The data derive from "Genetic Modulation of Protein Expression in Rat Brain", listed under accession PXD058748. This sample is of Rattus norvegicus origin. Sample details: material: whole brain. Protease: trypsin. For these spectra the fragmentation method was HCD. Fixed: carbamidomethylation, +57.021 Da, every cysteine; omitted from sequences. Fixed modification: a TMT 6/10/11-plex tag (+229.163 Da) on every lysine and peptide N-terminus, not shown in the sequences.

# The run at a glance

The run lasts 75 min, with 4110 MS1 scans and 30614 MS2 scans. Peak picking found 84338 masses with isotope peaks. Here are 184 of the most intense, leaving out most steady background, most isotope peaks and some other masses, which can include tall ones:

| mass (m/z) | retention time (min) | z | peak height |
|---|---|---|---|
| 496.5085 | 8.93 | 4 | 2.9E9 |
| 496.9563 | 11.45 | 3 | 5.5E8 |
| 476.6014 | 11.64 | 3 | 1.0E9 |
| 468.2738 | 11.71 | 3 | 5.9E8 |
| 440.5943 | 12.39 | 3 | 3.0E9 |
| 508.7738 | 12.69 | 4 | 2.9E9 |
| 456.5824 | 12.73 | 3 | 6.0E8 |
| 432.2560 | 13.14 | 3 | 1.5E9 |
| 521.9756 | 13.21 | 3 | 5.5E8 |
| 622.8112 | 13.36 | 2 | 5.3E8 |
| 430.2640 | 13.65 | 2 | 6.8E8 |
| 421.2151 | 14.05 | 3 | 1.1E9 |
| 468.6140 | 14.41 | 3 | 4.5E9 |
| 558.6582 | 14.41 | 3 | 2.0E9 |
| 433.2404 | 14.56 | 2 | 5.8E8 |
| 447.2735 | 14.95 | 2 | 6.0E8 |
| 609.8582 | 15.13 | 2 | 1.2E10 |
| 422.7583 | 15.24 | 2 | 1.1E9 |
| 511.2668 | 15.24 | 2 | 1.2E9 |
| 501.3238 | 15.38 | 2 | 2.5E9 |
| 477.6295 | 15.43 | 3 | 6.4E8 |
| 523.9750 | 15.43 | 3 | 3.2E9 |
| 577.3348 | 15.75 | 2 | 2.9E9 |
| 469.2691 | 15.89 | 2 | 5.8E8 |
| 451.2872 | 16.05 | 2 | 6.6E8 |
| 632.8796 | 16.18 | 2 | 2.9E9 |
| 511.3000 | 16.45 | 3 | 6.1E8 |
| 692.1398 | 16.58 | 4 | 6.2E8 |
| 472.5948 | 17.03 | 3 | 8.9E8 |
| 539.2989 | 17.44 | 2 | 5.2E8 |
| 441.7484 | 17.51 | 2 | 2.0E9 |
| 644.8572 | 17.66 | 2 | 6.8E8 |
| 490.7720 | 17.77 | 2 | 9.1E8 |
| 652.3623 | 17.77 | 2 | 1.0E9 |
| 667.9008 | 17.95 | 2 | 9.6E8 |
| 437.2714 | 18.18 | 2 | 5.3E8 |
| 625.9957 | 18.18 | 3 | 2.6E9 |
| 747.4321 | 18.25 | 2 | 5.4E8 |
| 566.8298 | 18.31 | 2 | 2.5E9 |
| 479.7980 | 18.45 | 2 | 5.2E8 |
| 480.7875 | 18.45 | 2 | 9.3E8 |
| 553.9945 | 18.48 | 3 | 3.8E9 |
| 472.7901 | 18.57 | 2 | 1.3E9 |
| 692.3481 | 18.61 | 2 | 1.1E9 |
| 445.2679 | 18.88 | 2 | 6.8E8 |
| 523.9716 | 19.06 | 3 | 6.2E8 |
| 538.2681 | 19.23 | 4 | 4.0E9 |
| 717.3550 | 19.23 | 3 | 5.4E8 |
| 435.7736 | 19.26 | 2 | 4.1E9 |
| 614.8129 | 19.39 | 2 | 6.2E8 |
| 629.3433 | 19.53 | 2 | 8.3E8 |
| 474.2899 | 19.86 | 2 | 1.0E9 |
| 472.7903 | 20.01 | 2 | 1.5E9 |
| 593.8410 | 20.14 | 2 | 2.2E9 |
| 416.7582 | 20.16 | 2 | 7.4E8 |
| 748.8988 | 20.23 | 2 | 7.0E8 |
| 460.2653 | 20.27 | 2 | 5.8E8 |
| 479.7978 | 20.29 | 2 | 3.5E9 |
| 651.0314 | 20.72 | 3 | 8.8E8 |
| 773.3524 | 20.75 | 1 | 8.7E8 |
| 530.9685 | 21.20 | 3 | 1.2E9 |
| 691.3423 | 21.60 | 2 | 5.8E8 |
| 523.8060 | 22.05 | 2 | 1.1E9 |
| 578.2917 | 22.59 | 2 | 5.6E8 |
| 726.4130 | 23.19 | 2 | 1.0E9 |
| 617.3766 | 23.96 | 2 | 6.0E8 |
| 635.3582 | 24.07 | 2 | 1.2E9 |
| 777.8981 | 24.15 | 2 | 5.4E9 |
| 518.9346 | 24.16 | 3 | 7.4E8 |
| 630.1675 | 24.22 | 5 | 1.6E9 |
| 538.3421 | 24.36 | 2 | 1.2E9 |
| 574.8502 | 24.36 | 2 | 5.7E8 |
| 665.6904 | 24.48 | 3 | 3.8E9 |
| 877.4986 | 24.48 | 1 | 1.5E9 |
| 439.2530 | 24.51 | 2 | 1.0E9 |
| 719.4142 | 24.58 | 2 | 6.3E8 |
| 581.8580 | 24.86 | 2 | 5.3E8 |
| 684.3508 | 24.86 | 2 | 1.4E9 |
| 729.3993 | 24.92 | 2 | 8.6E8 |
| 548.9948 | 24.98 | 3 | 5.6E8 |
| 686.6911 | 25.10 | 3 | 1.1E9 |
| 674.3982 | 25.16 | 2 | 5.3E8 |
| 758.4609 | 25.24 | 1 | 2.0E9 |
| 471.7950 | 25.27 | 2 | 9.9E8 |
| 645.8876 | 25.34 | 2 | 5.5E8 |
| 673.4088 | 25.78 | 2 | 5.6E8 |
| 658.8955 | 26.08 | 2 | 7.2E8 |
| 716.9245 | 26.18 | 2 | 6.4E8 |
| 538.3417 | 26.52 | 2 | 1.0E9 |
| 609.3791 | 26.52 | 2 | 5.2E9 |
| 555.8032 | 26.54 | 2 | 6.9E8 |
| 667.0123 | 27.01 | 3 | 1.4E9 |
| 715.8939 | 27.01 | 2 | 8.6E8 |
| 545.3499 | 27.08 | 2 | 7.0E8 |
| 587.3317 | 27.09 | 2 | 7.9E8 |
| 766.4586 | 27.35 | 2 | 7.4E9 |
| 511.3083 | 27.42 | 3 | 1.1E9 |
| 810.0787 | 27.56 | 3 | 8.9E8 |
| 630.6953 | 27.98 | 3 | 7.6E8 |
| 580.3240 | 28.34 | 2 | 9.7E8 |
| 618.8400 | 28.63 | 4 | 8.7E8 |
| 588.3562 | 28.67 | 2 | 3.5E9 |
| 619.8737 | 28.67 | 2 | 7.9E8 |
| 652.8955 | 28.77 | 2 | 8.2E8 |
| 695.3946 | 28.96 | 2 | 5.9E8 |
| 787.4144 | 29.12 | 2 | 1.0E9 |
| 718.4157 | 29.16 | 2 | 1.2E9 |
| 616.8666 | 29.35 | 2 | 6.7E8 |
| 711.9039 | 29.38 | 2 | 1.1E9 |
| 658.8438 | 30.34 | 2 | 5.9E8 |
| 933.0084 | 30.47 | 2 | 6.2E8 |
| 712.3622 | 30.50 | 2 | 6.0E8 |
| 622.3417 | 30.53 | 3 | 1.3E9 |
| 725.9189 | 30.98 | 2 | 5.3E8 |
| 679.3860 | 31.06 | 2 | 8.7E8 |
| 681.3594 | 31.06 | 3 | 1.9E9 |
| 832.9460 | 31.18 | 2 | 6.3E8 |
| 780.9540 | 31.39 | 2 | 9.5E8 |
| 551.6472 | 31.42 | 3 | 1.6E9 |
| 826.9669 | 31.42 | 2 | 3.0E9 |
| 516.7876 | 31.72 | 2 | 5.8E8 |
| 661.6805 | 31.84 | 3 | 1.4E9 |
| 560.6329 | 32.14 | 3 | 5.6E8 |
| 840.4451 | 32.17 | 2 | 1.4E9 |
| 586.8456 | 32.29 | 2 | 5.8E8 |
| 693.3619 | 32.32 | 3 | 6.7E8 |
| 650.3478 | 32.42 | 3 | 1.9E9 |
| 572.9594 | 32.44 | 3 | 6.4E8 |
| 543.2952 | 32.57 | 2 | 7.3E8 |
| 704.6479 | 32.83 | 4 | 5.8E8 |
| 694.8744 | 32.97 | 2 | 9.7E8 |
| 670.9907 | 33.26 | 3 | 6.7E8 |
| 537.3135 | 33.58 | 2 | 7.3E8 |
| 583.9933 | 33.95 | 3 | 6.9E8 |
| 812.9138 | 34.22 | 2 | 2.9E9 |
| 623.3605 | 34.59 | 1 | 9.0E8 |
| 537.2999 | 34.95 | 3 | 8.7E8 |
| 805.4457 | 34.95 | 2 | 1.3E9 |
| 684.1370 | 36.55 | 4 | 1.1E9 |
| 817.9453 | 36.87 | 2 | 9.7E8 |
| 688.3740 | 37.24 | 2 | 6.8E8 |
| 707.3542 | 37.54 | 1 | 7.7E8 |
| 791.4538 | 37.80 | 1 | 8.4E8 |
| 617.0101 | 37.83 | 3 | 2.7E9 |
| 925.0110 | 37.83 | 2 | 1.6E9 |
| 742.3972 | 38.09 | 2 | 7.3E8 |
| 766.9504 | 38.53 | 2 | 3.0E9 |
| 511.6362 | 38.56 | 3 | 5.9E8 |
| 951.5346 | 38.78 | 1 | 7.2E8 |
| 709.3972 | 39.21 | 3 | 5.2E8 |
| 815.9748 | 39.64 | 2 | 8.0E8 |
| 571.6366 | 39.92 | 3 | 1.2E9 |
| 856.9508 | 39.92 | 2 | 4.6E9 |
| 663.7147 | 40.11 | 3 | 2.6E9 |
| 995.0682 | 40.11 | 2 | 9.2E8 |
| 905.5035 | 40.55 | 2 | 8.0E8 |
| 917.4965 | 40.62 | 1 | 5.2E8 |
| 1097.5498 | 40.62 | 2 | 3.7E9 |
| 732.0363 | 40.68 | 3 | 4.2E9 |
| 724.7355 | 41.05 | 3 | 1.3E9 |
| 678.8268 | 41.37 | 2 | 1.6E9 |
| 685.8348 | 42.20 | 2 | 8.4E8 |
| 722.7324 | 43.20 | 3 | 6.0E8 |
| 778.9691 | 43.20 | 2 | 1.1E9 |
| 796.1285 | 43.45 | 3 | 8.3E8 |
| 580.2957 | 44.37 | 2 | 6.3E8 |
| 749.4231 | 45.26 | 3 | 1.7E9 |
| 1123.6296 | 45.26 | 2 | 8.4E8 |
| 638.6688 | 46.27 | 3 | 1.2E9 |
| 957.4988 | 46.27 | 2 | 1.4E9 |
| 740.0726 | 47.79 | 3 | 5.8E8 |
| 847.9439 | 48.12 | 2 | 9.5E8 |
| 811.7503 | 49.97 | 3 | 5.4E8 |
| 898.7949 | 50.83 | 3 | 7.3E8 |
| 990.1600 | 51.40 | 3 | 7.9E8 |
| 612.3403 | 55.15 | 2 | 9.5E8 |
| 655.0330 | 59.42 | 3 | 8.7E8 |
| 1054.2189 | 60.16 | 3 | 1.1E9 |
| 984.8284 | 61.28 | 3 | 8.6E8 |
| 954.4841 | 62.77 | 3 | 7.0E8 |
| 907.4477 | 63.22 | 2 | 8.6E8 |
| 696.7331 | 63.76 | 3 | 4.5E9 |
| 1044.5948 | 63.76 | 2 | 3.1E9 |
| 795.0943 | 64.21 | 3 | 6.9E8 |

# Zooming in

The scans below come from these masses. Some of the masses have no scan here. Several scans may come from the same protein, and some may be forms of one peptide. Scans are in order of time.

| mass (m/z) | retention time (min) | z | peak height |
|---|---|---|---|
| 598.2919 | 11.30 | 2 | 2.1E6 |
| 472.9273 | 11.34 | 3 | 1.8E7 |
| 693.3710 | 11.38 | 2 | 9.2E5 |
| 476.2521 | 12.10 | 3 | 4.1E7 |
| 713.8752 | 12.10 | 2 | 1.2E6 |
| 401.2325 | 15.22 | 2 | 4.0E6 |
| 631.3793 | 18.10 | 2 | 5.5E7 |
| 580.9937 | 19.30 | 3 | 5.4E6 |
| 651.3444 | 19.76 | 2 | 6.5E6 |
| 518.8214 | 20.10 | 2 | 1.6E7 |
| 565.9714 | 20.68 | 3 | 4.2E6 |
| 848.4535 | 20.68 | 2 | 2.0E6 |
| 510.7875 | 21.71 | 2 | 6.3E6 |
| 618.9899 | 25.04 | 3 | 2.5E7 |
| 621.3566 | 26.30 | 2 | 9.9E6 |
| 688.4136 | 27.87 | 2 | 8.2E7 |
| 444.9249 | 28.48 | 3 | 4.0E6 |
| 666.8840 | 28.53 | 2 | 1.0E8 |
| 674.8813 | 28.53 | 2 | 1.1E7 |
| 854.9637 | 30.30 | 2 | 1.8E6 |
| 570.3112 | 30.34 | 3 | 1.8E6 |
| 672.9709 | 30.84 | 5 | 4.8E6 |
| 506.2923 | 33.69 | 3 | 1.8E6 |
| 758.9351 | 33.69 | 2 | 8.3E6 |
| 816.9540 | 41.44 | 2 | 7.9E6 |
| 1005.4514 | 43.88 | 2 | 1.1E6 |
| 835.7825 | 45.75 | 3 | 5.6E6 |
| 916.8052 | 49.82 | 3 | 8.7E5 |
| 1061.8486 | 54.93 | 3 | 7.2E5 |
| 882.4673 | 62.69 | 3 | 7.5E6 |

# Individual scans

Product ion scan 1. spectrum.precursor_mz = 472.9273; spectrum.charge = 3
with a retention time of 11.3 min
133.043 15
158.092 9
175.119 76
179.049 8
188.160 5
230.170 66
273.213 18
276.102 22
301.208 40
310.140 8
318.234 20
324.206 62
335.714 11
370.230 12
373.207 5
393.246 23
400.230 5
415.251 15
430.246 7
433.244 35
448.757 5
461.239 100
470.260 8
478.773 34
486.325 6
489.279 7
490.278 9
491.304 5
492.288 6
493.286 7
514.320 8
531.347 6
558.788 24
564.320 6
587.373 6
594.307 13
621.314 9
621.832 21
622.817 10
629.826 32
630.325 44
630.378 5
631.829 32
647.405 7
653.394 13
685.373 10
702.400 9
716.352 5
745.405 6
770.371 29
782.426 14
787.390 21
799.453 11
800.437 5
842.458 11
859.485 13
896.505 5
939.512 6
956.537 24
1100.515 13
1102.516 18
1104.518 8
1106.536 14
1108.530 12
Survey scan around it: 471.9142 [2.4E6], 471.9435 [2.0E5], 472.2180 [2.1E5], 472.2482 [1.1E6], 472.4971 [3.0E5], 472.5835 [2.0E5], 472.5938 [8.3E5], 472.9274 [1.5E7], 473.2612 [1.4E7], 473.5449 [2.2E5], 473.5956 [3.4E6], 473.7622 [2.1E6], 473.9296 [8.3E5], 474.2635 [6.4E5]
Rank 1: ACPPDKDR
Reliability: 0.99
Matched peaks: y(1) = 175.119; y(3) = 647.405; y(3)^2 = 324.206; y(5) = 859.485; y(5)^2 = 430.246; y(6) = 956.537; y(6)^2 = 478.773; y(7)^2 = 558.788; b(1) = 301.208; b(2) = 461.239; b(5) = 770.371; b(6)^2 = 564.320; b(7)^2 = 621.832; y(1)-NH3 = 158.092; y(3)-NH3 = 630.378; y(4)-NH3 = 745.405; y(4)-NH3^2 = 373.207; y(5)-NH3 = 842.458; y(6)-NH3 = 939.512; y(6)-NH3^2 = 470.260; a(1) = 273.213; a(2) = 433.244; int(PPD) = 310.140; int(PDKD) = 685.373; int(PPDKD) = 782.426; imm C(cam) = 133.043; tag ion = 230.170

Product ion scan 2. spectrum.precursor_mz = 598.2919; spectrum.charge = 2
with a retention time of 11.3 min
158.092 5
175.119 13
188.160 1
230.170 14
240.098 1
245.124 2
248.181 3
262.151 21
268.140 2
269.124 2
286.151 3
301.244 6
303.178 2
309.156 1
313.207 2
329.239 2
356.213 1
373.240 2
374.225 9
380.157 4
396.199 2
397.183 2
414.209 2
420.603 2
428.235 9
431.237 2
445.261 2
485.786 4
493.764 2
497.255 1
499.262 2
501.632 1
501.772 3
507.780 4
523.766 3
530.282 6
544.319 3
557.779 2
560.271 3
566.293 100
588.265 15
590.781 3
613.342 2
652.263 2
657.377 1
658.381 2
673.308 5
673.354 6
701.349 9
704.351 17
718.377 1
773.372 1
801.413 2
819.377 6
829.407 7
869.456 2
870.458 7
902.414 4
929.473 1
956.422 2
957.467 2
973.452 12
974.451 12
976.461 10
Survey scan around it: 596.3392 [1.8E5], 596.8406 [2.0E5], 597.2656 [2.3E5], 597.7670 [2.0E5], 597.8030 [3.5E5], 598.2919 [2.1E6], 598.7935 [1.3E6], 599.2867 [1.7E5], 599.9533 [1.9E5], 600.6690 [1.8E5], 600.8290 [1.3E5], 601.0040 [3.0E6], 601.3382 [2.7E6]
Rank 1: M(+15.99)DCIQQR
Reliability: 0.90
Matched peaks: y(1) = 175.119; y(2) = 303.178; y(3) = 431.237; y(4) = 544.319; y(5) = 704.351; y(6) = 819.377; b(3) = 652.263; y(1)-NH3 = 158.092; y(2)-NH3 = 286.151; y(3)-NH3 = 414.209; b(2)-CH4SO = 428.235; b(3)-CH4SO = 588.265; b(4)-CH4SO = 701.349; b(5)-CH4SO = 829.407; b(6)-CH4SO = 957.467; precursor-CH4SO^2 = 566.293; tag ion = 230.170

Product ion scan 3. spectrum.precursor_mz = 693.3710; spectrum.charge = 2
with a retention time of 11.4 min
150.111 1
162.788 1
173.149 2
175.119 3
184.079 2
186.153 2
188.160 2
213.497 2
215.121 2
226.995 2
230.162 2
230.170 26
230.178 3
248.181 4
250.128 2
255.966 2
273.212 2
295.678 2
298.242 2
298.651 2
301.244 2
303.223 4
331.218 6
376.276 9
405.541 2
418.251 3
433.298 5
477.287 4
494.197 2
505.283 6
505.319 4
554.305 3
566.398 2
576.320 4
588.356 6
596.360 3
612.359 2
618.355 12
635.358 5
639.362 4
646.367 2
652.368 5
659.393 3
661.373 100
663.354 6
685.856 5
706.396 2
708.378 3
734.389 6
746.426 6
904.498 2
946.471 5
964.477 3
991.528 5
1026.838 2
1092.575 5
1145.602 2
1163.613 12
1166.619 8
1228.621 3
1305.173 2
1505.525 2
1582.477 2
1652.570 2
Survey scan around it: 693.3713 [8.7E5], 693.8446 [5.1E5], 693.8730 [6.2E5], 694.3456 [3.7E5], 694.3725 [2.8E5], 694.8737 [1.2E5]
Rank 1: TSSASAM(+15.99)EK
Reliability: 0.99
Matched peaks: y(1) = 376.276; y(2) = 505.319; b(1) = 331.218; b(2) = 418.251; b(3) = 505.283; b(4) = 576.320; b(5) = 663.354; b(6) = 734.389; y(3)-CH4SO = 588.356; y(4)-CH4SO = 659.393; y(5)-CH4SO = 746.426; y(7)-CH4SO = 904.498; y(8)-CH4SO = 991.528; b(8)-CH4SO = 946.471; a(1) = 303.223; a(3) = 477.287; a(5) = 635.358; a(6) = 706.396; precursor-CH4SO^2 = 661.373; tag ion = 230.170

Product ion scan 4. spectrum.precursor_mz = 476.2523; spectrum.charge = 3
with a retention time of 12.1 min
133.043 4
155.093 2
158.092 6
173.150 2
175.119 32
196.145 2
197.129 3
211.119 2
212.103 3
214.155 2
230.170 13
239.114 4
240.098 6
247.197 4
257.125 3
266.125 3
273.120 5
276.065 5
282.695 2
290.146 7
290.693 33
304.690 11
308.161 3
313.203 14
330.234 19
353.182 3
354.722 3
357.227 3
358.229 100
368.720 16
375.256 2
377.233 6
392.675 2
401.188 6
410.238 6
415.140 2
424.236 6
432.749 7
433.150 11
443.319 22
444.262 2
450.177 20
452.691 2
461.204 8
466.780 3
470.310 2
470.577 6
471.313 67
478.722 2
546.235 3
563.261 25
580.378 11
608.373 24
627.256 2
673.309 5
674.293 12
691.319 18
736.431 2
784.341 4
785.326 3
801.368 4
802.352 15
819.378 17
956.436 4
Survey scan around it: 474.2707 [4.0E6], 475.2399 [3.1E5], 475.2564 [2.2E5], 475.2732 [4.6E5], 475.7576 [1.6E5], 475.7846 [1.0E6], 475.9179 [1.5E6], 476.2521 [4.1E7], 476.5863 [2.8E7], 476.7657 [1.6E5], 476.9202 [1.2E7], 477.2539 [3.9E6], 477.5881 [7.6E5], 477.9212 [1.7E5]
Rank 1: QIHQQLCDR
Reliability: 0.99
Matched peaks: y(1) = 175.119; y(2) = 290.146; y(3) = 450.177; y(4) = 563.261; y(5) = 691.319; y(6) = 819.378; y(7) = 956.436; y(7)^2 = 478.722; b(1) = 358.229; b(2) = 471.313; b(3) = 608.373; b(3)^2 = 304.690; b(4) = 736.431; b(4)^2 = 368.720; b(5)^2 = 432.749; y(1)-NH3 = 158.092; y(2)-NH3 = 273.120; y(3)-NH3 = 433.150; y(4)-NH3 = 546.235; y(5)-H2O = 673.309; y(5)-NH3 = 674.293; y(6)-H2O = 801.368; y(6)-NH3 = 802.352; y(6)-H2O^2 = 401.188; b(5)-NH3^2 = 424.236; a(1) = 330.234; a(2) = 443.319; a(3) = 580.378; precursor-NH3^3 = 470.577; int(QQ) = 257.125; int(HQ) = 266.125; int(CD) = 276.065; imm C(cam) = 133.043; tag ion = 230.170

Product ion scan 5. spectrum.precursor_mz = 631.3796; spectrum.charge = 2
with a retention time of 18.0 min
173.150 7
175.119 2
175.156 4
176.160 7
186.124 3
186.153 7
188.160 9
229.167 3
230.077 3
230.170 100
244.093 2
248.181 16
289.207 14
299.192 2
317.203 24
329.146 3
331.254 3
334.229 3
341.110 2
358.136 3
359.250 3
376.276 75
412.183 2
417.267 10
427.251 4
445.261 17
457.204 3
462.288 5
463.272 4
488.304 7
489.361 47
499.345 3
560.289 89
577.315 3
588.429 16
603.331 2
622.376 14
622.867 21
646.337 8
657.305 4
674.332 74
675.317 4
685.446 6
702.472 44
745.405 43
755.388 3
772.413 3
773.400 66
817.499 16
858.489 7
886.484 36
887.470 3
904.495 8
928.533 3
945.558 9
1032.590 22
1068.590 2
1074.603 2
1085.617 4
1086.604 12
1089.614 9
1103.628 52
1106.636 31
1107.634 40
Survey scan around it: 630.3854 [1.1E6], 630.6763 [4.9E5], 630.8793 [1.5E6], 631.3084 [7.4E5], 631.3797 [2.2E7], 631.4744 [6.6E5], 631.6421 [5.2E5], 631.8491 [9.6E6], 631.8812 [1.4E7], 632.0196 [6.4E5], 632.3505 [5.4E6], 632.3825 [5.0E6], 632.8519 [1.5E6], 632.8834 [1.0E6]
Rank 1: SQDNVIK
Reliability: 0.99
Matched peaks: y(1) = 376.276; y(2) = 489.361; y(3) = 588.429; y(4) = 702.472; y(5) = 817.499; y(6) = 945.558; b(1) = 317.203; b(2) = 445.261; b(3) = 560.289; b(4) = 674.332; b(5) = 773.400; b(6) = 886.484; y(1)-NH3 = 359.250; y(4)-NH3 = 685.446; y(6)-NH3 = 928.533; b(2)-H2O = 427.251; b(4)-NH3 = 657.305; b(5)-H2O = 755.388; a(1) = 289.207; a(2) = 417.267; a(4) = 646.337; a(5) = 745.405; a(6) = 858.489; precursor-H2O^2 = 622.376; precursor-NH3^2 = 622.867; int(DN) = 230.077; int(QD) = 244.093; int(DNV) = 329.146; int(QDN) = 358.136; int(QDNV) = 457.204; tag ion = 230.170

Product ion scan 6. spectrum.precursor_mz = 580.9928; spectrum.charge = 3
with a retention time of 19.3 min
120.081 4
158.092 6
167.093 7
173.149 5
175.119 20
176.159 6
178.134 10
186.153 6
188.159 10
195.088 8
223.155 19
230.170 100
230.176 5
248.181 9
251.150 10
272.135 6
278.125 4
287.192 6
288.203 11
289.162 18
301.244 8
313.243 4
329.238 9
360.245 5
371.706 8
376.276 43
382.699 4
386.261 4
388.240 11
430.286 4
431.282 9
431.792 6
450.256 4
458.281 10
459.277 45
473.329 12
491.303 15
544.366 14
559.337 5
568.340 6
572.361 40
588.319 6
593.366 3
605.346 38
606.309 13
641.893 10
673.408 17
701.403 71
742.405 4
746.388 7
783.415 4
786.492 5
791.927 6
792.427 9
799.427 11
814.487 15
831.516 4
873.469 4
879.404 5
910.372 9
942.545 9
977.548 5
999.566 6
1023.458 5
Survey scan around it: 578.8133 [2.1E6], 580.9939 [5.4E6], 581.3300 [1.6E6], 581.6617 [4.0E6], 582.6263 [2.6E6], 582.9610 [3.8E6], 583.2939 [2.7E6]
Rank 1: GTAIELQGHNDK
Reliability: 0.99
Matched peaks: y(1) = 376.276; y(2) = 491.303; y(3) = 605.346; y(4) = 742.405; y(4)^2 = 371.706; y(5) = 799.427; b(1) = 287.192; b(2) = 388.240; b(3) = 459.277; b(4) = 572.361; b(5) = 701.403; b(6) = 814.487; b(7) = 942.545; b(8) = 999.566; y(3)-NH3 = 588.319; a(2) = 360.245; a(3) = 431.282; a(4) = 544.366; a(5) = 673.408; a(6) = 786.492; int(GH-CO) = 167.093; int(GH) = 195.088; tag ion = 230.170

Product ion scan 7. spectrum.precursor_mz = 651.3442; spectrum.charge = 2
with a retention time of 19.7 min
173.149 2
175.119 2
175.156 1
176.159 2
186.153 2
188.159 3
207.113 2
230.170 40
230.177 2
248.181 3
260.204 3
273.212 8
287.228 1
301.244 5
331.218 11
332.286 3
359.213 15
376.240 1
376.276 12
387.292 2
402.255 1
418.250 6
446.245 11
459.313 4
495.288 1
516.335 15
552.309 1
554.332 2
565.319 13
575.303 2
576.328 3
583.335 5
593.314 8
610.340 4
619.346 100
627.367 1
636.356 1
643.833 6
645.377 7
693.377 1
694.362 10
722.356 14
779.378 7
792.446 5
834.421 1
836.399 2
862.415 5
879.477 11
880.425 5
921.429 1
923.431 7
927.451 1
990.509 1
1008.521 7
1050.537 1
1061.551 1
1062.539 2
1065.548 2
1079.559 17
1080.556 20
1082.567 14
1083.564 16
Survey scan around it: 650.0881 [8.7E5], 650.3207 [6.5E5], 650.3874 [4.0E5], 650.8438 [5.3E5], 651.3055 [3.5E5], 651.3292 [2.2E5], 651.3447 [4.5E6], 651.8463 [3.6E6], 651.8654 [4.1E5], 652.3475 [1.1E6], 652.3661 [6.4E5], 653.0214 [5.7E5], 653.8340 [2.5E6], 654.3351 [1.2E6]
Rank 1: ESFEGM(+15.99)K
Reliability: 0.99
Matched peaks: y(1) = 376.276; b(1) = 359.213; b(2) = 446.245; b(3) = 593.314; b(4) = 722.356; b(5) = 779.378; y(2)-CH4SO = 459.313; y(3)-CH4SO = 516.335; y(4)-CH4SO = 645.377; y(5)-CH4SO = 792.446; y(6)-CH4SO = 879.477; b(3)-H2O = 575.303; b(6)-CH4SO = 862.415; a(1) = 331.218; a(2) = 418.250; a(3) = 565.319; a(4) = 694.362; precursor-CH4SO^2 = 619.346; tag ion = 230.170

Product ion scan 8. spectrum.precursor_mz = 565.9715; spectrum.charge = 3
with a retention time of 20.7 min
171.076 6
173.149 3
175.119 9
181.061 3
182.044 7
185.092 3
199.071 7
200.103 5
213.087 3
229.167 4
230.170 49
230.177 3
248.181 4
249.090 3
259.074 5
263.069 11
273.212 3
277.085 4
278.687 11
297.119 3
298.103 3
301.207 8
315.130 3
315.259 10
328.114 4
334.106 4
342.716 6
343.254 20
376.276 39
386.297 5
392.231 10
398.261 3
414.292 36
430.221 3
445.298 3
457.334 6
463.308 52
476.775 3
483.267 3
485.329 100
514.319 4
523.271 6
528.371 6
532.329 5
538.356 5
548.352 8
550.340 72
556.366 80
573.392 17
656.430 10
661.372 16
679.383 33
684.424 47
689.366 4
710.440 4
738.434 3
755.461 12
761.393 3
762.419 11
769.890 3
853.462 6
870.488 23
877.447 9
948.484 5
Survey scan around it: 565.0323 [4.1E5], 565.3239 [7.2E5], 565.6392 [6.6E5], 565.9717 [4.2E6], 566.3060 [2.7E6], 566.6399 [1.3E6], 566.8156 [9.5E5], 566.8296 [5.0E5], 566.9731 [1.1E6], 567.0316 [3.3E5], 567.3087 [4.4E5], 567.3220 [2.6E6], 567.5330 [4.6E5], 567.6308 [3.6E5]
Rank 1: LAAAQADM(+15.99)ESSK
Reliability: 0.99
Matched peaks: y(1) = 376.276; y(2) = 463.308; y(3) = 550.340; y(4) = 679.383; b(1) = 343.254; b(2) = 414.292; b(3) = 485.329; b(4) = 556.366; b(5) = 684.424; b(6) = 755.461; b(7) = 870.488; y(2)-H2O = 445.298; y(3)-H2O = 532.329; y(4)-H2O = 661.372; y(5)-CH4SO = 762.419; y(6)-CH4SO = 877.447; y(7)-CH4SO = 948.484; b(4)-H2O = 538.356; b(6)-NH3 = 738.434; b(7)-NH3 = 853.462; a(1) = 315.259; a(2) = 386.297; a(3) = 457.334; a(4) = 528.371; a(5) = 656.430; int(AQ) = 200.103; int(M(+15.99)E-CO) = 249.090; int(M(+15.99)E-H2O) = 259.074; int(DM(+15.99)) = 263.069; int(M(+15.99)E) = 277.085; int(QAD) = 315.130; int(ADM(+15.99)) = 334.106; tag ion = 230.170

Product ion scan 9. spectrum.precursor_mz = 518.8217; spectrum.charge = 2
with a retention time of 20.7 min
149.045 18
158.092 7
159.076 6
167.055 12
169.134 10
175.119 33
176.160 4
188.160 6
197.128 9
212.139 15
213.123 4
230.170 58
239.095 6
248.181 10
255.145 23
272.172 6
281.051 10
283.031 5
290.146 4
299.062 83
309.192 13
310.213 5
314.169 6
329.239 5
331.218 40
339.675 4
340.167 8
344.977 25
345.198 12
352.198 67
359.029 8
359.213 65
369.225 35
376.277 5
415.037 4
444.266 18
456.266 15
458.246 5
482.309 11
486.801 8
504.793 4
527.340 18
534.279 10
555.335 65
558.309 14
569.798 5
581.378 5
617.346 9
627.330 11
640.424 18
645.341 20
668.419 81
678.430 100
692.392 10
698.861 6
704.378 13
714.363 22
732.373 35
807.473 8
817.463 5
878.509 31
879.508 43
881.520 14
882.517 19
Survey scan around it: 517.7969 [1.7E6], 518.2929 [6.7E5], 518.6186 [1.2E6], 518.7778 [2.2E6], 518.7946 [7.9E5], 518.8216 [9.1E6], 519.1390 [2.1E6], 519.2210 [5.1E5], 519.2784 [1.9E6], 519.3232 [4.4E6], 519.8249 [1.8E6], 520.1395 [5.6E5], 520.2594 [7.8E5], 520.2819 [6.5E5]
Rank 1: EPVLPPR
Reliability: 0.99
Matched peaks: y(1) = 175.119; y(2) = 272.172; y(3) = 369.225; y(4) = 482.309; y(5) = 581.378; y(6) = 678.430; b(1) = 359.213; b(2) = 456.266; b(3) = 555.335; b(4) = 668.419; y(1)-NH3 = 158.092; y(2)-NH3 = 255.145; y(3)-NH3 = 352.198; a(1) = 331.218; a(3) = 527.340; a(4) = 640.424; int(PV-CO) = 169.134; int(PV) = 197.128; int(PVL) = 310.213; tag ion = 230.170

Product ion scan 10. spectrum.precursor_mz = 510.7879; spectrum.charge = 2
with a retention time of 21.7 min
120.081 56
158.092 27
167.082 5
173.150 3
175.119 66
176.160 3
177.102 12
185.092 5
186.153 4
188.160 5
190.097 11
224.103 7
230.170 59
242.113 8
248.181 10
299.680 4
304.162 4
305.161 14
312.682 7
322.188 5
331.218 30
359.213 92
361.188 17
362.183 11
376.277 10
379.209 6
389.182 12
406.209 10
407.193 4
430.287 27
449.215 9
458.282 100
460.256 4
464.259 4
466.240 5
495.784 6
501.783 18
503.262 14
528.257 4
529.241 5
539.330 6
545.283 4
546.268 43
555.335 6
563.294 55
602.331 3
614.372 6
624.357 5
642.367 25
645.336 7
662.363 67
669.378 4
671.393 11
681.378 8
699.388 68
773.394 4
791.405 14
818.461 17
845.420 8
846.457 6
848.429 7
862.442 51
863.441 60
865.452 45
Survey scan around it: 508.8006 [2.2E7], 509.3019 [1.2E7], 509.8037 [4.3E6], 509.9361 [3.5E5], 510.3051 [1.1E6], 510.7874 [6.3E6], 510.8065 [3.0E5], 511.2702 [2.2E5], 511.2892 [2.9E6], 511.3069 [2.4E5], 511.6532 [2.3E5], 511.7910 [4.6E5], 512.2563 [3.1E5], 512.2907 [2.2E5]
Rank 1: EVPSGFR
Reliability: 0.99
Matched peaks: y(1) = 175.119; y(2) = 322.188; y(3) = 379.209; y(4) = 466.240; y(5) = 563.294; y(6) = 662.363; b(1) = 359.213; b(2) = 458.282; b(3) = 555.335; b(4) = 642.367; b(5) = 699.388; b(6) = 846.457; y(1)-NH3 = 158.092; y(2)-NH3 = 305.161; y(3)-NH3 = 362.183; y(4)-NH3 = 449.215; y(5)-H2O = 545.283; y(5)-NH3 = 546.268; y(6)-NH3 = 645.336; b(4)-H2O = 624.357; b(5)-H2O = 681.378; a(1) = 331.218; a(2) = 430.287; a(4) = 614.372; a(5) = 671.393; a(6) = 818.461; precursor-H2O^2 = 501.783; int(PS-H2O) = 167.082; int(PS) = 185.092; int(PSG-H2O) = 224.103; int(PSG) = 242.113; int(PSGF) = 389.182; imm F = 120.081; tag ion = 230.170

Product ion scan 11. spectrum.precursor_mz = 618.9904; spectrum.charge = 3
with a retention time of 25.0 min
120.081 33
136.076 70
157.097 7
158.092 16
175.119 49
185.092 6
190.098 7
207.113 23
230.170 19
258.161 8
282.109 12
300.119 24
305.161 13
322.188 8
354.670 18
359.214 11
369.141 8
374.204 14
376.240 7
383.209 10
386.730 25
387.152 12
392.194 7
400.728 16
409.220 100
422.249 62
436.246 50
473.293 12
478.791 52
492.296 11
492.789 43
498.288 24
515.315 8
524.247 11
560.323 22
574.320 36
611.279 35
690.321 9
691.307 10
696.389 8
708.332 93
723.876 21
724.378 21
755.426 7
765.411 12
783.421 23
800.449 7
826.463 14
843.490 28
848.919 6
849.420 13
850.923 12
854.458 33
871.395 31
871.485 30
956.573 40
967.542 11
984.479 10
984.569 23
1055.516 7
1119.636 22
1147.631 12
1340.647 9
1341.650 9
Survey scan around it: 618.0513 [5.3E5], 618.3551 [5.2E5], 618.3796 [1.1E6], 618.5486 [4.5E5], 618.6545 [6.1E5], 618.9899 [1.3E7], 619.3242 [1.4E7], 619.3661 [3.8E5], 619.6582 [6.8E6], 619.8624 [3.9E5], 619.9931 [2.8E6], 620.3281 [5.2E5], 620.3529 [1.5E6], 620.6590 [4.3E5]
Rank 1: ERPTSAIYPSDSFR
Reliability: 0.99
Matched peaks: y(1) = 175.119; y(2) = 322.188; y(3) = 409.220; y(4) = 524.247; y(5) = 611.279; y(6) = 708.332; y(6)^2 = 354.670; y(7) = 871.395; y(8) = 984.479; y(9) = 1055.516; y(12) = 1340.647; b(1) = 359.214; b(2) = 515.315; b(2)^2 = 258.161; b(5) = 800.449; b(5)^2 = 400.728; b(6) = 871.485; b(6)^2 = 436.246; b(7) = 984.569; b(7)^2 = 492.789; b(8) = 1147.631; b(8)^2 = 574.320; b(11)^2 = 723.876; y(1)-NH3 = 158.092; y(2)-NH3 = 305.161; y(3)-NH3 = 392.194; y(6)-H2O = 690.321; y(6)-NH3 = 691.307; b(2)-NH3 = 498.288; b(4)-NH3 = 696.389; b(5)-NH3 = 783.421; b(6)-NH3 = 854.458; b(7)-NH3 = 967.542; a(6) = 843.490; a(7) = 956.573; a(8) = 1119.636; int(PS-CO) = 157.097; int(PS) = 185.092; int(PSD-H2O) = 282.109; int(PSD) = 300.119; int(PSDS) = 387.152; imm F = 120.081; imm Y = 136.076; tag ion = 230.170; b(11)^2 13C = 724.378; y(12) 13C = 1341.650

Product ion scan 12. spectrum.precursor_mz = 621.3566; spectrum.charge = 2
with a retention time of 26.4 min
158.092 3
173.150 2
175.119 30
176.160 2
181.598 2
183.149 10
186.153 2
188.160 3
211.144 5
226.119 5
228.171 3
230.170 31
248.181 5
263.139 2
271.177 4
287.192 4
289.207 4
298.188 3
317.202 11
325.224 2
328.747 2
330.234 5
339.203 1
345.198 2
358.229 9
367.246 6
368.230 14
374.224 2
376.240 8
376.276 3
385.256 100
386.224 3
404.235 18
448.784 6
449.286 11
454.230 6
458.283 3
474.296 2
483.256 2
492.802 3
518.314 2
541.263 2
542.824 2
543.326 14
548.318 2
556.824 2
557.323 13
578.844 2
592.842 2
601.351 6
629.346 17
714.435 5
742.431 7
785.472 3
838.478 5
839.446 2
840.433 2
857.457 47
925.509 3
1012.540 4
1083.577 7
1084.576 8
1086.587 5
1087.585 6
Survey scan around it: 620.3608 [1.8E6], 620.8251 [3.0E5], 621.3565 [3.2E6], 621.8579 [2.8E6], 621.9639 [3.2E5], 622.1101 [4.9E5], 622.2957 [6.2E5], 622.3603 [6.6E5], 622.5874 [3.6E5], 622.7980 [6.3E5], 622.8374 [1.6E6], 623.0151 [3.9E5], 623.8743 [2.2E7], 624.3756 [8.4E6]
Rank 1: SSPQLDPLR
Reliability: 0.99
Matched peaks: y(1) = 175.119; y(3) = 385.256; y(7) = 838.478; y(8) = 925.509; b(1) = 317.202; b(2) = 404.235; b(4) = 629.346; b(5) = 742.431; b(6) = 857.457; y(1)-NH3 = 158.092; y(2)-NH3 = 271.177; y(3)-H2O = 367.246; y(3)-NH3 = 368.230; y(4)-NH3 = 483.256; b(2)-H2O = 386.224; b(6)-H2O = 839.446; b(6)-NH3 = 840.433; a(1) = 289.207; a(2) = 376.240; a(4) = 601.351; a(5) = 714.435; int(PL-CO) = 183.149; int(PL) = 211.144; int(PQ) = 226.119; int(PQL) = 339.203; int(PQLD) = 454.230; tag ion = 230.170

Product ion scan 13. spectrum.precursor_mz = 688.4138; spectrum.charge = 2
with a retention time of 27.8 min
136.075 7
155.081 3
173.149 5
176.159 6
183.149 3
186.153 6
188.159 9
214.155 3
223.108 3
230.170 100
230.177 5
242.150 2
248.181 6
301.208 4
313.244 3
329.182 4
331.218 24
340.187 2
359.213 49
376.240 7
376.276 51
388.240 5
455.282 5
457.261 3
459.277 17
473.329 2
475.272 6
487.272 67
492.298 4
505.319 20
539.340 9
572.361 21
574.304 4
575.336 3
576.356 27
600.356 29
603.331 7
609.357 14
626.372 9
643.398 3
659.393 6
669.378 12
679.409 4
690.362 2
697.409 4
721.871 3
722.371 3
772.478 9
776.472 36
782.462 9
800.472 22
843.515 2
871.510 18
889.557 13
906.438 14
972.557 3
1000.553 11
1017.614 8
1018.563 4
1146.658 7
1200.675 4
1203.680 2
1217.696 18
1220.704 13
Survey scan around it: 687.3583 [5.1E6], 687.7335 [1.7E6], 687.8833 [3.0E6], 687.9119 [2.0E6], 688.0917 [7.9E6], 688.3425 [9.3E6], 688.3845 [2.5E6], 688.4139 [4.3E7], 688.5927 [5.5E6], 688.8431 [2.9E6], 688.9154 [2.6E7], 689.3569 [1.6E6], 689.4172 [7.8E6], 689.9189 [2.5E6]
Rank 1: EQISLAEK
Reliability: 0.99
Matched peaks: y(1) = 376.276; y(2) = 505.319; y(3) = 576.356; y(5) = 776.472; y(6) = 889.557; y(7) = 1017.614; b(1) = 359.213; b(2) = 487.272; b(3) = 600.356; b(5) = 800.472; b(6) = 871.510; b(7) = 1000.553; b(4)-H2O = 669.378; b(5)-H2O = 782.462; a(1) = 331.218; a(2) = 459.277; a(3) = 572.361; a(5) = 772.478; a(6) = 843.515; a(7) = 972.557; precursor-H2O^2 = 679.409; int(QI-CO) = 214.155; int(QI) = 242.150; int(QIS) = 329.182; tag ion = 230.170

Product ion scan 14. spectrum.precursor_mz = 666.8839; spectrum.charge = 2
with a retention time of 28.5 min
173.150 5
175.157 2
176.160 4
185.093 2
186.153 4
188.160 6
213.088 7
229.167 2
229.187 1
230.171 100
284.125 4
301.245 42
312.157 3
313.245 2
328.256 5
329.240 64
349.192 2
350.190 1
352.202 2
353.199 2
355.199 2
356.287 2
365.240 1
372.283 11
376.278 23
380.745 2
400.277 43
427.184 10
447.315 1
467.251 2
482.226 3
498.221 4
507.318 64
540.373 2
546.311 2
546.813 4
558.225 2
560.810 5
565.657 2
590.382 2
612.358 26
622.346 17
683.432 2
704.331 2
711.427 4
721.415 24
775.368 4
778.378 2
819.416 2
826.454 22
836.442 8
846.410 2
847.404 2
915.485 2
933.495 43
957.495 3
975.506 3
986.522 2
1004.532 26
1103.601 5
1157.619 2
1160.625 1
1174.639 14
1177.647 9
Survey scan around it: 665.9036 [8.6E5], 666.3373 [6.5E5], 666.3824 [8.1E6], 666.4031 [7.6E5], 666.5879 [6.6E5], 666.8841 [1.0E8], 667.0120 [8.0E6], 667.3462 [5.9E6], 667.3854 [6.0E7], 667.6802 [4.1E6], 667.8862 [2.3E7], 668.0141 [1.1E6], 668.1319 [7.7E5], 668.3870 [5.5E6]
Rank 1: VAPDVDMK
Reliability: 0.99
Matched peaks: y(1) = 376.278; y(2) = 507.318; y(3) = 622.346; y(4) = 721.415; y(5) = 836.442; y(6) = 933.495; y(6)^2 = 467.251; y(7) = 1004.532; b(1) = 329.240; b(2) = 400.277; b(4) = 612.358; b(5) = 711.427; b(6) = 826.454; b(7) = 957.495; y(4)-H2O^2 = 352.202; y(5)-NH3 = 819.416; y(6)-H2O = 915.485; y(7)-H2O = 986.522; a(1) = 301.245; a(2) = 372.283; a(5) = 683.432; int(PD-CO) = 185.093; int(PD) = 213.088; int(APD) = 284.125; int(PDV) = 312.157; int(PDVD) = 427.184; int(PDVDM) = 558.225; tag ion = 230.171

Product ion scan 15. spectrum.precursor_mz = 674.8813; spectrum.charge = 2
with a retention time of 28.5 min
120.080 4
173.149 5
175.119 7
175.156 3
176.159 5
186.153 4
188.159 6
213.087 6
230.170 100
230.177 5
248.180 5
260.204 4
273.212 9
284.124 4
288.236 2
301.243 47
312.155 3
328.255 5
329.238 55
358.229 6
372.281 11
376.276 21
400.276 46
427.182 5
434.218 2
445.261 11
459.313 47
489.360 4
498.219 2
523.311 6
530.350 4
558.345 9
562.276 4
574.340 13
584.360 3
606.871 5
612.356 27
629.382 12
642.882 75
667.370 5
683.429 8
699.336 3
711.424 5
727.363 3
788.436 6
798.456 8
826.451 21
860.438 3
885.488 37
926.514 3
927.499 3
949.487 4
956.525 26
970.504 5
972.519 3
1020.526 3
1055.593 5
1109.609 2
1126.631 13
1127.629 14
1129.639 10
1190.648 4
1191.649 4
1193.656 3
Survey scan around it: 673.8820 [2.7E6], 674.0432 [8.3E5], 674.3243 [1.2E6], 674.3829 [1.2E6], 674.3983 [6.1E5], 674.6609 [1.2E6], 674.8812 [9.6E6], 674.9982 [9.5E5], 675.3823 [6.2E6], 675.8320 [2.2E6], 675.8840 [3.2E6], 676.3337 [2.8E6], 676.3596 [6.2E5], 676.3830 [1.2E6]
Compared with scan 14, the neutral mass is about 15.99 Da heavier. Shared peaks include that scan's b(1), b(2), b(4), b(5), b(6) and y(1). Shifted by that mass: that scan's y(2) to 523.311, y(6) to 949.487, y(7) to 1020.526.
Rank 1: VAPDVDM(+15.99)K
Reliability: 0.99
Matched peaks: y(1) = 376.276; y(2) = 523.311; y(6) = 949.487; y(7) = 1020.526; b(1) = 329.238; b(2) = 400.276; b(4) = 612.356; b(5) = 711.424; b(6) = 826.451; y(2)-CH4SO = 459.313; y(3)-CH4SO = 574.340; y(5)-CH4SO = 788.436; y(6)-CH4SO = 885.488; y(7)-CH4SO = 956.525; a(1) = 301.243; a(2) = 372.281; a(4) = 584.360; a(5) = 683.429; a(6) = 798.456; precursor-CH4SO^2 = 642.882; int(APD) = 284.124; int(PDV) = 312.155; int(PDVD) = 427.182; tag ion = 230.170

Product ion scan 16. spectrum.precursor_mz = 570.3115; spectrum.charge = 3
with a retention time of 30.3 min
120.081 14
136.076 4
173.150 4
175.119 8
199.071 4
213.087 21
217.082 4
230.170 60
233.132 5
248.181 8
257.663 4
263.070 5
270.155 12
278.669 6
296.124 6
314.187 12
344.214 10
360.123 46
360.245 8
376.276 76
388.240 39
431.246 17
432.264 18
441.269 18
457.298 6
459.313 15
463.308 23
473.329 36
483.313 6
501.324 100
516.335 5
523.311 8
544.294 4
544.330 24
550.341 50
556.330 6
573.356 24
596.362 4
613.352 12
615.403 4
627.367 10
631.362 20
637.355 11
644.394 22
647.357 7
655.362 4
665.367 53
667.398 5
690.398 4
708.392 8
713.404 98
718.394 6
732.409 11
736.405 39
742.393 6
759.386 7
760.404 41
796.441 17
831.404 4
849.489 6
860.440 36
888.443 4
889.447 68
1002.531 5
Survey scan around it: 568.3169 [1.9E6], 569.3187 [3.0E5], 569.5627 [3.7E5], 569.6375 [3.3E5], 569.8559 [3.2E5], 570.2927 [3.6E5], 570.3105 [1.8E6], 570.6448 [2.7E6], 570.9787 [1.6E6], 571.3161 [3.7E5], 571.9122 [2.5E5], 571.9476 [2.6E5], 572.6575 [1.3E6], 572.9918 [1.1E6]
Rank 1: GTIPDM(+15.99)IADSSK
Reliability: 0.99
Matched peaks: y(1) = 376.276; y(2) = 463.308; y(3) = 550.341; y(4) = 665.367; y(5) = 736.405; y(6) = 849.489; b(2) = 388.240; b(3) = 501.324; b(5) = 713.404; b(6) = 860.440; y(4)-H2O = 647.357; y(5)-H2O = 718.394; b(3)-H2O = 483.313; b(6)-CH4SO = 796.441; a(2) = 360.245; a(3) = 473.329; int(PD) = 213.087; int(DM(+15.99)) = 263.070; int(PDM(+15.99)) = 360.123; tag ion = 230.170

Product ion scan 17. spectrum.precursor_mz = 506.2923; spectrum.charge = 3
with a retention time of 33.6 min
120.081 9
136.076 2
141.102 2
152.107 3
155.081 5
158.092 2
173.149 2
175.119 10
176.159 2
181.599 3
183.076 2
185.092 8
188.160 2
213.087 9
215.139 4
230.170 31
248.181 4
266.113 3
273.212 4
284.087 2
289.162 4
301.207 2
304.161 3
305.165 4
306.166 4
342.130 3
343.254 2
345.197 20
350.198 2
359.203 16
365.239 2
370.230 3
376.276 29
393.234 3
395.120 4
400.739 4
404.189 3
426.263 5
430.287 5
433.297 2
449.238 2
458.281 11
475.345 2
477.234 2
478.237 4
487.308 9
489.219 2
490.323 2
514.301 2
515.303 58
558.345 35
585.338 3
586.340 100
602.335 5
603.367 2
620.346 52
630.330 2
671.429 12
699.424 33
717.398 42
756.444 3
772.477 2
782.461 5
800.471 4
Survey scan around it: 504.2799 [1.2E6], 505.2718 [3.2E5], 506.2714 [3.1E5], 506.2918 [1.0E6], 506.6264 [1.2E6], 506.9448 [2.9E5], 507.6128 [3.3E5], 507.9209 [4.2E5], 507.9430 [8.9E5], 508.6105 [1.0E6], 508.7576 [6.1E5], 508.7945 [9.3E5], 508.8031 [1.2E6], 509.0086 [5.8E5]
Rank 1: DLGALTPDEK
Reliability: 0.99
Matched peaks: y(1) = 376.276; y(3) = 620.346; y(4) = 717.398; y(4)^2 = 359.203; b(1) = 345.197; b(2) = 458.281; b(3) = 515.303; b(4) = 586.340; b(5) = 699.424; b(6) = 800.471; y(3)-H2O = 602.335; y(4)-H2O^2 = 350.198; b(6)-H2O = 782.461; a(2) = 430.287; a(3) = 487.308; a(4) = 558.345; a(5) = 671.429; a(6) = 772.477; int(PD-CO) = 185.092; int(PD) = 213.087; int(LT) = 215.139; int(PDE) = 342.130; tag ion = 230.170

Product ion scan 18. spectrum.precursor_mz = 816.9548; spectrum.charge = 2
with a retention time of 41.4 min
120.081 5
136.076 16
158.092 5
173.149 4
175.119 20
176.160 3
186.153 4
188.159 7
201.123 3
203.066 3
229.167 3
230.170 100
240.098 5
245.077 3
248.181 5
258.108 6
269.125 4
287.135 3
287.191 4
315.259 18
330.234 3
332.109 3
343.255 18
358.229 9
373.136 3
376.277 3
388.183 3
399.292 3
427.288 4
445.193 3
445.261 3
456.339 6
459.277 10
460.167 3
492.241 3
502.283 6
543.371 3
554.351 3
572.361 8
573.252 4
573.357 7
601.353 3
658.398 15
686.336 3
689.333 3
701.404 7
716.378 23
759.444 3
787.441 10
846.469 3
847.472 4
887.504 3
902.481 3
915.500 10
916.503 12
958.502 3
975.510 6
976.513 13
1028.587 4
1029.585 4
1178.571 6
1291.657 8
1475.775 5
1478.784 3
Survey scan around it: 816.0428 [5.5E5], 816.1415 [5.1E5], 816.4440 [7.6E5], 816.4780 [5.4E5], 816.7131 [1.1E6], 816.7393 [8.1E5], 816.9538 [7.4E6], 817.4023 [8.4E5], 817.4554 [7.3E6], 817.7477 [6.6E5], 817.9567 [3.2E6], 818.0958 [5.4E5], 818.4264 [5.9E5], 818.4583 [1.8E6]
Rank 1: ILSDEQLLSTER
Reliability: 0.99
Matched peaks: y(1) = 175.119; y(4) = 492.241; y(7) = 846.469; y(8) = 975.510; b(1) = 343.255; b(2) = 456.339; b(3) = 543.371; b(4) = 658.398; b(5) = 787.441; b(6) = 915.500; b(7) = 1028.587; y(1)-NH3 = 158.092; y(2)-NH3 = 287.135; y(3)-NH3 = 388.183; a(1) = 315.259; a(5) = 759.444; a(6) = 887.504; int(SDE) = 332.109; int(DEQ) = 373.136; int(LSDE) = 445.193; int(SDEQ) = 460.167; tag ion = 230.170; b(7) 13C = 1029.585

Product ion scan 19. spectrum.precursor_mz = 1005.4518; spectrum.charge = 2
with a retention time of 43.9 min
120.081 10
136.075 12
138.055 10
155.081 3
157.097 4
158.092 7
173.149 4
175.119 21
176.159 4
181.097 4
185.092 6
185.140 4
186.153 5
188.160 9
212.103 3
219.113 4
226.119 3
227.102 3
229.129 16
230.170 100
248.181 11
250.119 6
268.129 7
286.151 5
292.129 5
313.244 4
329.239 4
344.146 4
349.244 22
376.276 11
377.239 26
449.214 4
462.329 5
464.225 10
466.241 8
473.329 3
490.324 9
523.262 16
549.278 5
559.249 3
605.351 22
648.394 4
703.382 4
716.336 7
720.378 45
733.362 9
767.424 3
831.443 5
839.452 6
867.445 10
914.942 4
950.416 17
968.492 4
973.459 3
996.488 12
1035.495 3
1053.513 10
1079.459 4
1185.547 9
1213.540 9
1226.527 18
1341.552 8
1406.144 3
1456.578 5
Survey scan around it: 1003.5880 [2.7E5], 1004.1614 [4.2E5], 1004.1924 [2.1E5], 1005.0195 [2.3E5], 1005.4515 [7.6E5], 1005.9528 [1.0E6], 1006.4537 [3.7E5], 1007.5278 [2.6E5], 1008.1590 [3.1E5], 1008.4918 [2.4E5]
Rank 1: FLDDFEGCPSM(+15.99)YQR
Reliability: 0.99
Matched peaks: y(1) = 175.119; y(3) = 466.241; b(1) = 377.239; b(2) = 490.324; b(3) = 605.351; b(4) = 720.378; b(5) = 867.445; b(6) = 996.488; b(7) = 1053.513; b(8) = 1213.540; y(1)-NH3 = 158.092; y(2)-NH3 = 286.151; y(3)-NH3 = 449.214; y(4)-CH4SO = 549.278; y(6)-CH4SO = 733.362; y(8)-CH4SO = 950.416; y(9)-CH4SO = 1079.459; y(10)-CH4SO = 1226.527; y(11)-CH4SO = 1341.552; y(12)-CH4SO = 1456.578; b(7)-H2O = 1035.495; a(1) = 349.244; a(2) = 462.329; a(5) = 839.452; a(6) = 968.492; a(8) = 1185.547; precursor-CH4SO^2 = 973.459; int(LDD) = 344.146; imm F = 120.081; imm Y = 136.075; tag ion = 230.170

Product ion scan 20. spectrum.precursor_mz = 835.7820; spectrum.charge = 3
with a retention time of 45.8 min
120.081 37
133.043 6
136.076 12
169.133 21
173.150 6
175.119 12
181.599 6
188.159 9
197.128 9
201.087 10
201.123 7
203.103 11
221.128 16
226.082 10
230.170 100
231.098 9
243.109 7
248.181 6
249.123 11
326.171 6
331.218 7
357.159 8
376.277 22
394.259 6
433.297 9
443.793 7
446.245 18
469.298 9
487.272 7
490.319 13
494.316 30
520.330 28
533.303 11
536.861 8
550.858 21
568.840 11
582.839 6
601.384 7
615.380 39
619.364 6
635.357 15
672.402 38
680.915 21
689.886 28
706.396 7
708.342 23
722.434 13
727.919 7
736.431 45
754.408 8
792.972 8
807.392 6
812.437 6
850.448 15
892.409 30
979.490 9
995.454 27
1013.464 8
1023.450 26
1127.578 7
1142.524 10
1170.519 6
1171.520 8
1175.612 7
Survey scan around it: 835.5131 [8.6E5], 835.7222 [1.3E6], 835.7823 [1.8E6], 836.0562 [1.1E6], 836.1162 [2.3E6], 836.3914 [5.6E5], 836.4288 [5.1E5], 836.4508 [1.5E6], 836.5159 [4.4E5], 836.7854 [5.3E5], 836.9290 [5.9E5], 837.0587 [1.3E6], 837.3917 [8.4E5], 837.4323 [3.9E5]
Rank 1: AKEVTLENQLQNMEVTEA
Reliability: 0.90
Matched peaks: b(3)^2 = 394.259; b(4)^2 = 443.793; b(5)^2 = 494.316; b(6)^2 = 550.858; b(7)^2 = 615.380; b(8)^2 = 672.402; b(9)^2 = 736.431; b(10)^2 = 792.972; y(2)-H2O = 201.087; b(9)-NH3^2 = 727.919; tag ion = 230.170

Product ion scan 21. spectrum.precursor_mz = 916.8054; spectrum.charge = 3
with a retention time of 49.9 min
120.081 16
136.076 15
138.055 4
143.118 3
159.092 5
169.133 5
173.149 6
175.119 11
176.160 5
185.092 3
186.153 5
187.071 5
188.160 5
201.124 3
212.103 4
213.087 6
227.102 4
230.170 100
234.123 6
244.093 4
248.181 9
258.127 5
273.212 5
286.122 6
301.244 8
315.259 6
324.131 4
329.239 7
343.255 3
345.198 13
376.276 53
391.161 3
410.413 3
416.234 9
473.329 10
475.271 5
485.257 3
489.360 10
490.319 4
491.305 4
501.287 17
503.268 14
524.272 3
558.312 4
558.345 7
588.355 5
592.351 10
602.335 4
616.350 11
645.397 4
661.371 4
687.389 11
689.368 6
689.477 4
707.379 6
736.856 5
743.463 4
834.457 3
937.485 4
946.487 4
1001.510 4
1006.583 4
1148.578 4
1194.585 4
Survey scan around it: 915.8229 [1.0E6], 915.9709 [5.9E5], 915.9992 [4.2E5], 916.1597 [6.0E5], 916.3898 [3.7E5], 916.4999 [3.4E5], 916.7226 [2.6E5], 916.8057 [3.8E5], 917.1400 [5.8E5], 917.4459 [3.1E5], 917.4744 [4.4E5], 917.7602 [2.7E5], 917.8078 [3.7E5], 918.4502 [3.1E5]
Rank 1: DASLAFFDDCVDKVDTDK
Reliability: 0.99
Matched peaks: y(1) = 376.276; y(2) = 491.305; y(3) = 592.351; y(4) = 707.379; b(1) = 345.198; b(2) = 416.234; b(3) = 503.268; b(4) = 616.350; b(5) = 687.389; b(6) = 834.457; y(4)-H2O = 689.368; b(3)-H2O = 485.257; a(3) = 475.271; a(4) = 588.355; imm F = 120.081; tag ion = 230.170

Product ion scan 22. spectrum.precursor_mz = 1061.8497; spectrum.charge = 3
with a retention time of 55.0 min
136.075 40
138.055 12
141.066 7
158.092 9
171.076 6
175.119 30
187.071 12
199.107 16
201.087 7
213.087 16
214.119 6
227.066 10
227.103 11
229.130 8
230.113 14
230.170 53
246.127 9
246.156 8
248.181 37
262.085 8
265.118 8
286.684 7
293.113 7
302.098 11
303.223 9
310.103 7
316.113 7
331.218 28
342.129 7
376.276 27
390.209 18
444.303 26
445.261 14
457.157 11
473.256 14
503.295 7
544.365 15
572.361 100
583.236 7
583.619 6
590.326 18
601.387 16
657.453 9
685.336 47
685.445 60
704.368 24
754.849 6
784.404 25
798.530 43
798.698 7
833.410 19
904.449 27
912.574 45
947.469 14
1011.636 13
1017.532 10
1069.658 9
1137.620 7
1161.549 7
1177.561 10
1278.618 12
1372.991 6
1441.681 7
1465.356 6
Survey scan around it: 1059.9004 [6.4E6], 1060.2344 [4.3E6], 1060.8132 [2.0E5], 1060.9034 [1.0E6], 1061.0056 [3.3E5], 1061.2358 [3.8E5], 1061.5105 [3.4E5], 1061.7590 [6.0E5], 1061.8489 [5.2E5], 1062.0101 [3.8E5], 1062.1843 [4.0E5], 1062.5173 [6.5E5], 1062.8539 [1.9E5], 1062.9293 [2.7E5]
Rank 1: TLQLLNVGEEDDGEYTCLAENSLGSAR
Reliability: 0.99
Matched peaks: y(1) = 175.119; y(2) = 246.156; y(4) = 390.209; y(5) = 503.295; y(6) = 590.326; y(7) = 704.368; y(8) = 833.410; y(9) = 904.449; y(10) = 1017.532; y(11) = 1177.561; y(12) = 1278.618; y(13) = 1441.681; b(1) = 331.218; b(2) = 444.303; b(3) = 572.361; b(4) = 685.445; b(5) = 798.530; b(6) = 912.574; b(7) = 1011.636; y(1)-NH3 = 158.092; y(2)-NH3 = 229.130; a(1) = 303.223; a(3) = 544.365; a(4) = 657.453; int(GE) = 187.071; int(AE) = 201.087; int(NV) = 214.119; int(TC) = 262.085; int(YT) = 265.118; int(EY) = 293.113; int(DGE) = 302.098; int(GEE) = 316.113; imm Y = 136.075; tag ion = 230.170

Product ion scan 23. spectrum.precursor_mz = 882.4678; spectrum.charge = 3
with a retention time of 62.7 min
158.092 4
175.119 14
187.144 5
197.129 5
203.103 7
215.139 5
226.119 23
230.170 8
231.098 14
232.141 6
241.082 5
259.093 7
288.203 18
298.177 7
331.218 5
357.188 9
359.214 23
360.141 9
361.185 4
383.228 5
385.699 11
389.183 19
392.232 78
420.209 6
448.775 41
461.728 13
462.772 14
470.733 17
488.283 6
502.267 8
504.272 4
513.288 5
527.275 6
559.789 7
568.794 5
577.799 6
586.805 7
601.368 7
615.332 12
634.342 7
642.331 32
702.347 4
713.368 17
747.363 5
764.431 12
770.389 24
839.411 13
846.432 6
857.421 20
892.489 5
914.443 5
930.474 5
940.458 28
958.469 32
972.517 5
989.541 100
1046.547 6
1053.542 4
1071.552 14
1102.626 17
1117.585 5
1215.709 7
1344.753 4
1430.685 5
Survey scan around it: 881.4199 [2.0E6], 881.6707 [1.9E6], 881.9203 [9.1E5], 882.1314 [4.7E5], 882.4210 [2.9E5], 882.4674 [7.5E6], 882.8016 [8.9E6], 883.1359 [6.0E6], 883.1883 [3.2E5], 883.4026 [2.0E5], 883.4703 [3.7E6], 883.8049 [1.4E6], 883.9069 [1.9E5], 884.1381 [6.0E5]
Rank 1: EPGEAGSTITEELIPQYLAELR
Reliability: 0.99
Matched peaks: y(1) = 175.119; y(2) = 288.203; y(4) = 488.283; y(5) = 601.368; y(6) = 764.431; y(7) = 892.489; y(8) = 989.541; y(9) = 1102.626; y(10) = 1215.709; y(11) = 1344.753; b(1) = 359.214; b(3) = 513.288; b(4) = 642.331; b(5) = 713.368; b(6) = 770.389; b(7) = 857.421; b(8) = 958.469; b(9) = 1071.552; b(12) = 1430.685; y(1)-NH3 = 158.092; y(8)-NH3 = 972.517; b(7)-H2O = 839.411; b(8)-H2O = 940.458; b(9)-H2O = 1053.542; a(1) = 331.218; a(8) = 930.474; int(TI-CO) = 187.144; int(TI-H2O) = 197.129; int(TE-CO) = 203.103; int(TI) = 215.139; int(PQ) = 226.119; int(TE) = 231.098; int(EE-H2O) = 241.082; int(EE) = 259.093; int(TEE) = 360.141; int(PQY) = 389.183; int(IPQY) = 502.267; int(PQYLAE) = 702.347; tag ion = 230.170

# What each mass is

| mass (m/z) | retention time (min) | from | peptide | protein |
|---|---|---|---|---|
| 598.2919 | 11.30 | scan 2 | M(+15.99)DCIQQR | Setdb1 |
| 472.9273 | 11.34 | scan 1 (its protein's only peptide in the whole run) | ACPPDKDR | Tk2 (rests on one peptide) |
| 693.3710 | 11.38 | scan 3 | TSSASAM(+15.99)EK | Setdb1 |
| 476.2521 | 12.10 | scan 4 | QIHQQLCDR | Tubulin-specific chaperone D (A6HLP7) |
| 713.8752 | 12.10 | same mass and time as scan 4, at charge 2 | QIHQQLCDR | Tubulin-specific chaperone D (A6HLP7) |
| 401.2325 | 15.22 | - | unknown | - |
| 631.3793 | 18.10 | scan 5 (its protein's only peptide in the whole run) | SQDNVIK | Cse1l (rests on one peptide) |
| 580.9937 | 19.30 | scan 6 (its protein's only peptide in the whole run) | GTAIELQGHNDK | Wdfy2 (rests on one peptide) |
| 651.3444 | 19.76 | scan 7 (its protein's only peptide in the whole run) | ESFEGM(+15.99)K | Tmem87a (rests on one peptide) |
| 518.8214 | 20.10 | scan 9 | EPVLPPR | Ndufb6 |
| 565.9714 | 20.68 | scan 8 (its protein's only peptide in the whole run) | LAAAQADM(+15.99)ESSK | Guk1 (rests on one peptide) |
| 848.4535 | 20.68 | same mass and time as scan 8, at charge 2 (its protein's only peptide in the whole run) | LAAAQADM(+15.99)ESSK | Guk1 (rests on one peptide) |
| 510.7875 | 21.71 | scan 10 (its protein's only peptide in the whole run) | EVPSGFR | Rnf31 (rests on one peptide) |
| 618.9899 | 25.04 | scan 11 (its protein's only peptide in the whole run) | ERPTSAIYPSDSFR | Arhgef2 (rests on one peptide) |
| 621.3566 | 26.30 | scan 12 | SSPQLDPLR | Lsm14a |
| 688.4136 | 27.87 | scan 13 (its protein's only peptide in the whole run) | EQISLAEK | Clip2 (rests on one peptide) |
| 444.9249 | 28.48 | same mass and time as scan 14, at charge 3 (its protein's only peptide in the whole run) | VAPDVDMK | Acy1a (or a close relative) (rests on one peptide) |
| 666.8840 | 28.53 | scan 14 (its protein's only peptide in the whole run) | VAPDVDMK | Acy1a (or a close relative) (rests on one peptide) |
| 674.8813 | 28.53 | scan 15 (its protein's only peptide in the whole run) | VAPDVDM(+15.99)K | Acy1a (or a close relative) (rests on one peptide) |
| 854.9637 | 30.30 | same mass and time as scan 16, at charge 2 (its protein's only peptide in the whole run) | GTIPDM(+15.99)IADSSK | Nae1 (rests on one peptide) |
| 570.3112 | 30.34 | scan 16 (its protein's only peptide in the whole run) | GTIPDM(+15.99)IADSSK | Nae1 (rests on one peptide) |
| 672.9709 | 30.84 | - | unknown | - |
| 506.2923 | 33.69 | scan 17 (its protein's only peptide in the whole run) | DLGALTPDEK | Dhx57 (rests on one peptide) |
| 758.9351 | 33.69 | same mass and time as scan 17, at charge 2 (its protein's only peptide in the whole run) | DLGALTPDEK | Dhx57 (rests on one peptide) |
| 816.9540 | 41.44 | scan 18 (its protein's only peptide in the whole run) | ILSDEQLLSTER | Shisa6 (rests on one peptide) |
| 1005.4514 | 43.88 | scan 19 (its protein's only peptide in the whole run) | FLDDFEGCPSM(+15.99)YQR | Ggact (rests on one peptide) |
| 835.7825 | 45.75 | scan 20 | AKEVTLENQLQNMEVTEA | Sars1 |
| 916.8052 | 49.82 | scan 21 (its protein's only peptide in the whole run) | DASLAFFDDCVDKVDTDK | Dennd4a (rests on one peptide) |
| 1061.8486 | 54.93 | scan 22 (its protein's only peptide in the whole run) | TLQLLNVGEEDDGEYTCLAENSLGSAR | L1cam (rests on one peptide) |
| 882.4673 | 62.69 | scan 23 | EPGEAGSTITEELIPQYLAELR | Tubulin-specific chaperone D (A6HLP7) |

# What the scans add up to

- Scans 2 and 3: 2 peptides of Histone-lysine N-methyltransferase SETDB1 (Setdb1, D4A081). These scans cover residues 71-77 and 423-431 of its 1322 residues.
- Scans 4 and 23: 2 peptides of Tubulin-specific chaperone D (rCG_35584, A6HLP7). These scans cover residues 634-642 and 721-742 of its 1172 residues.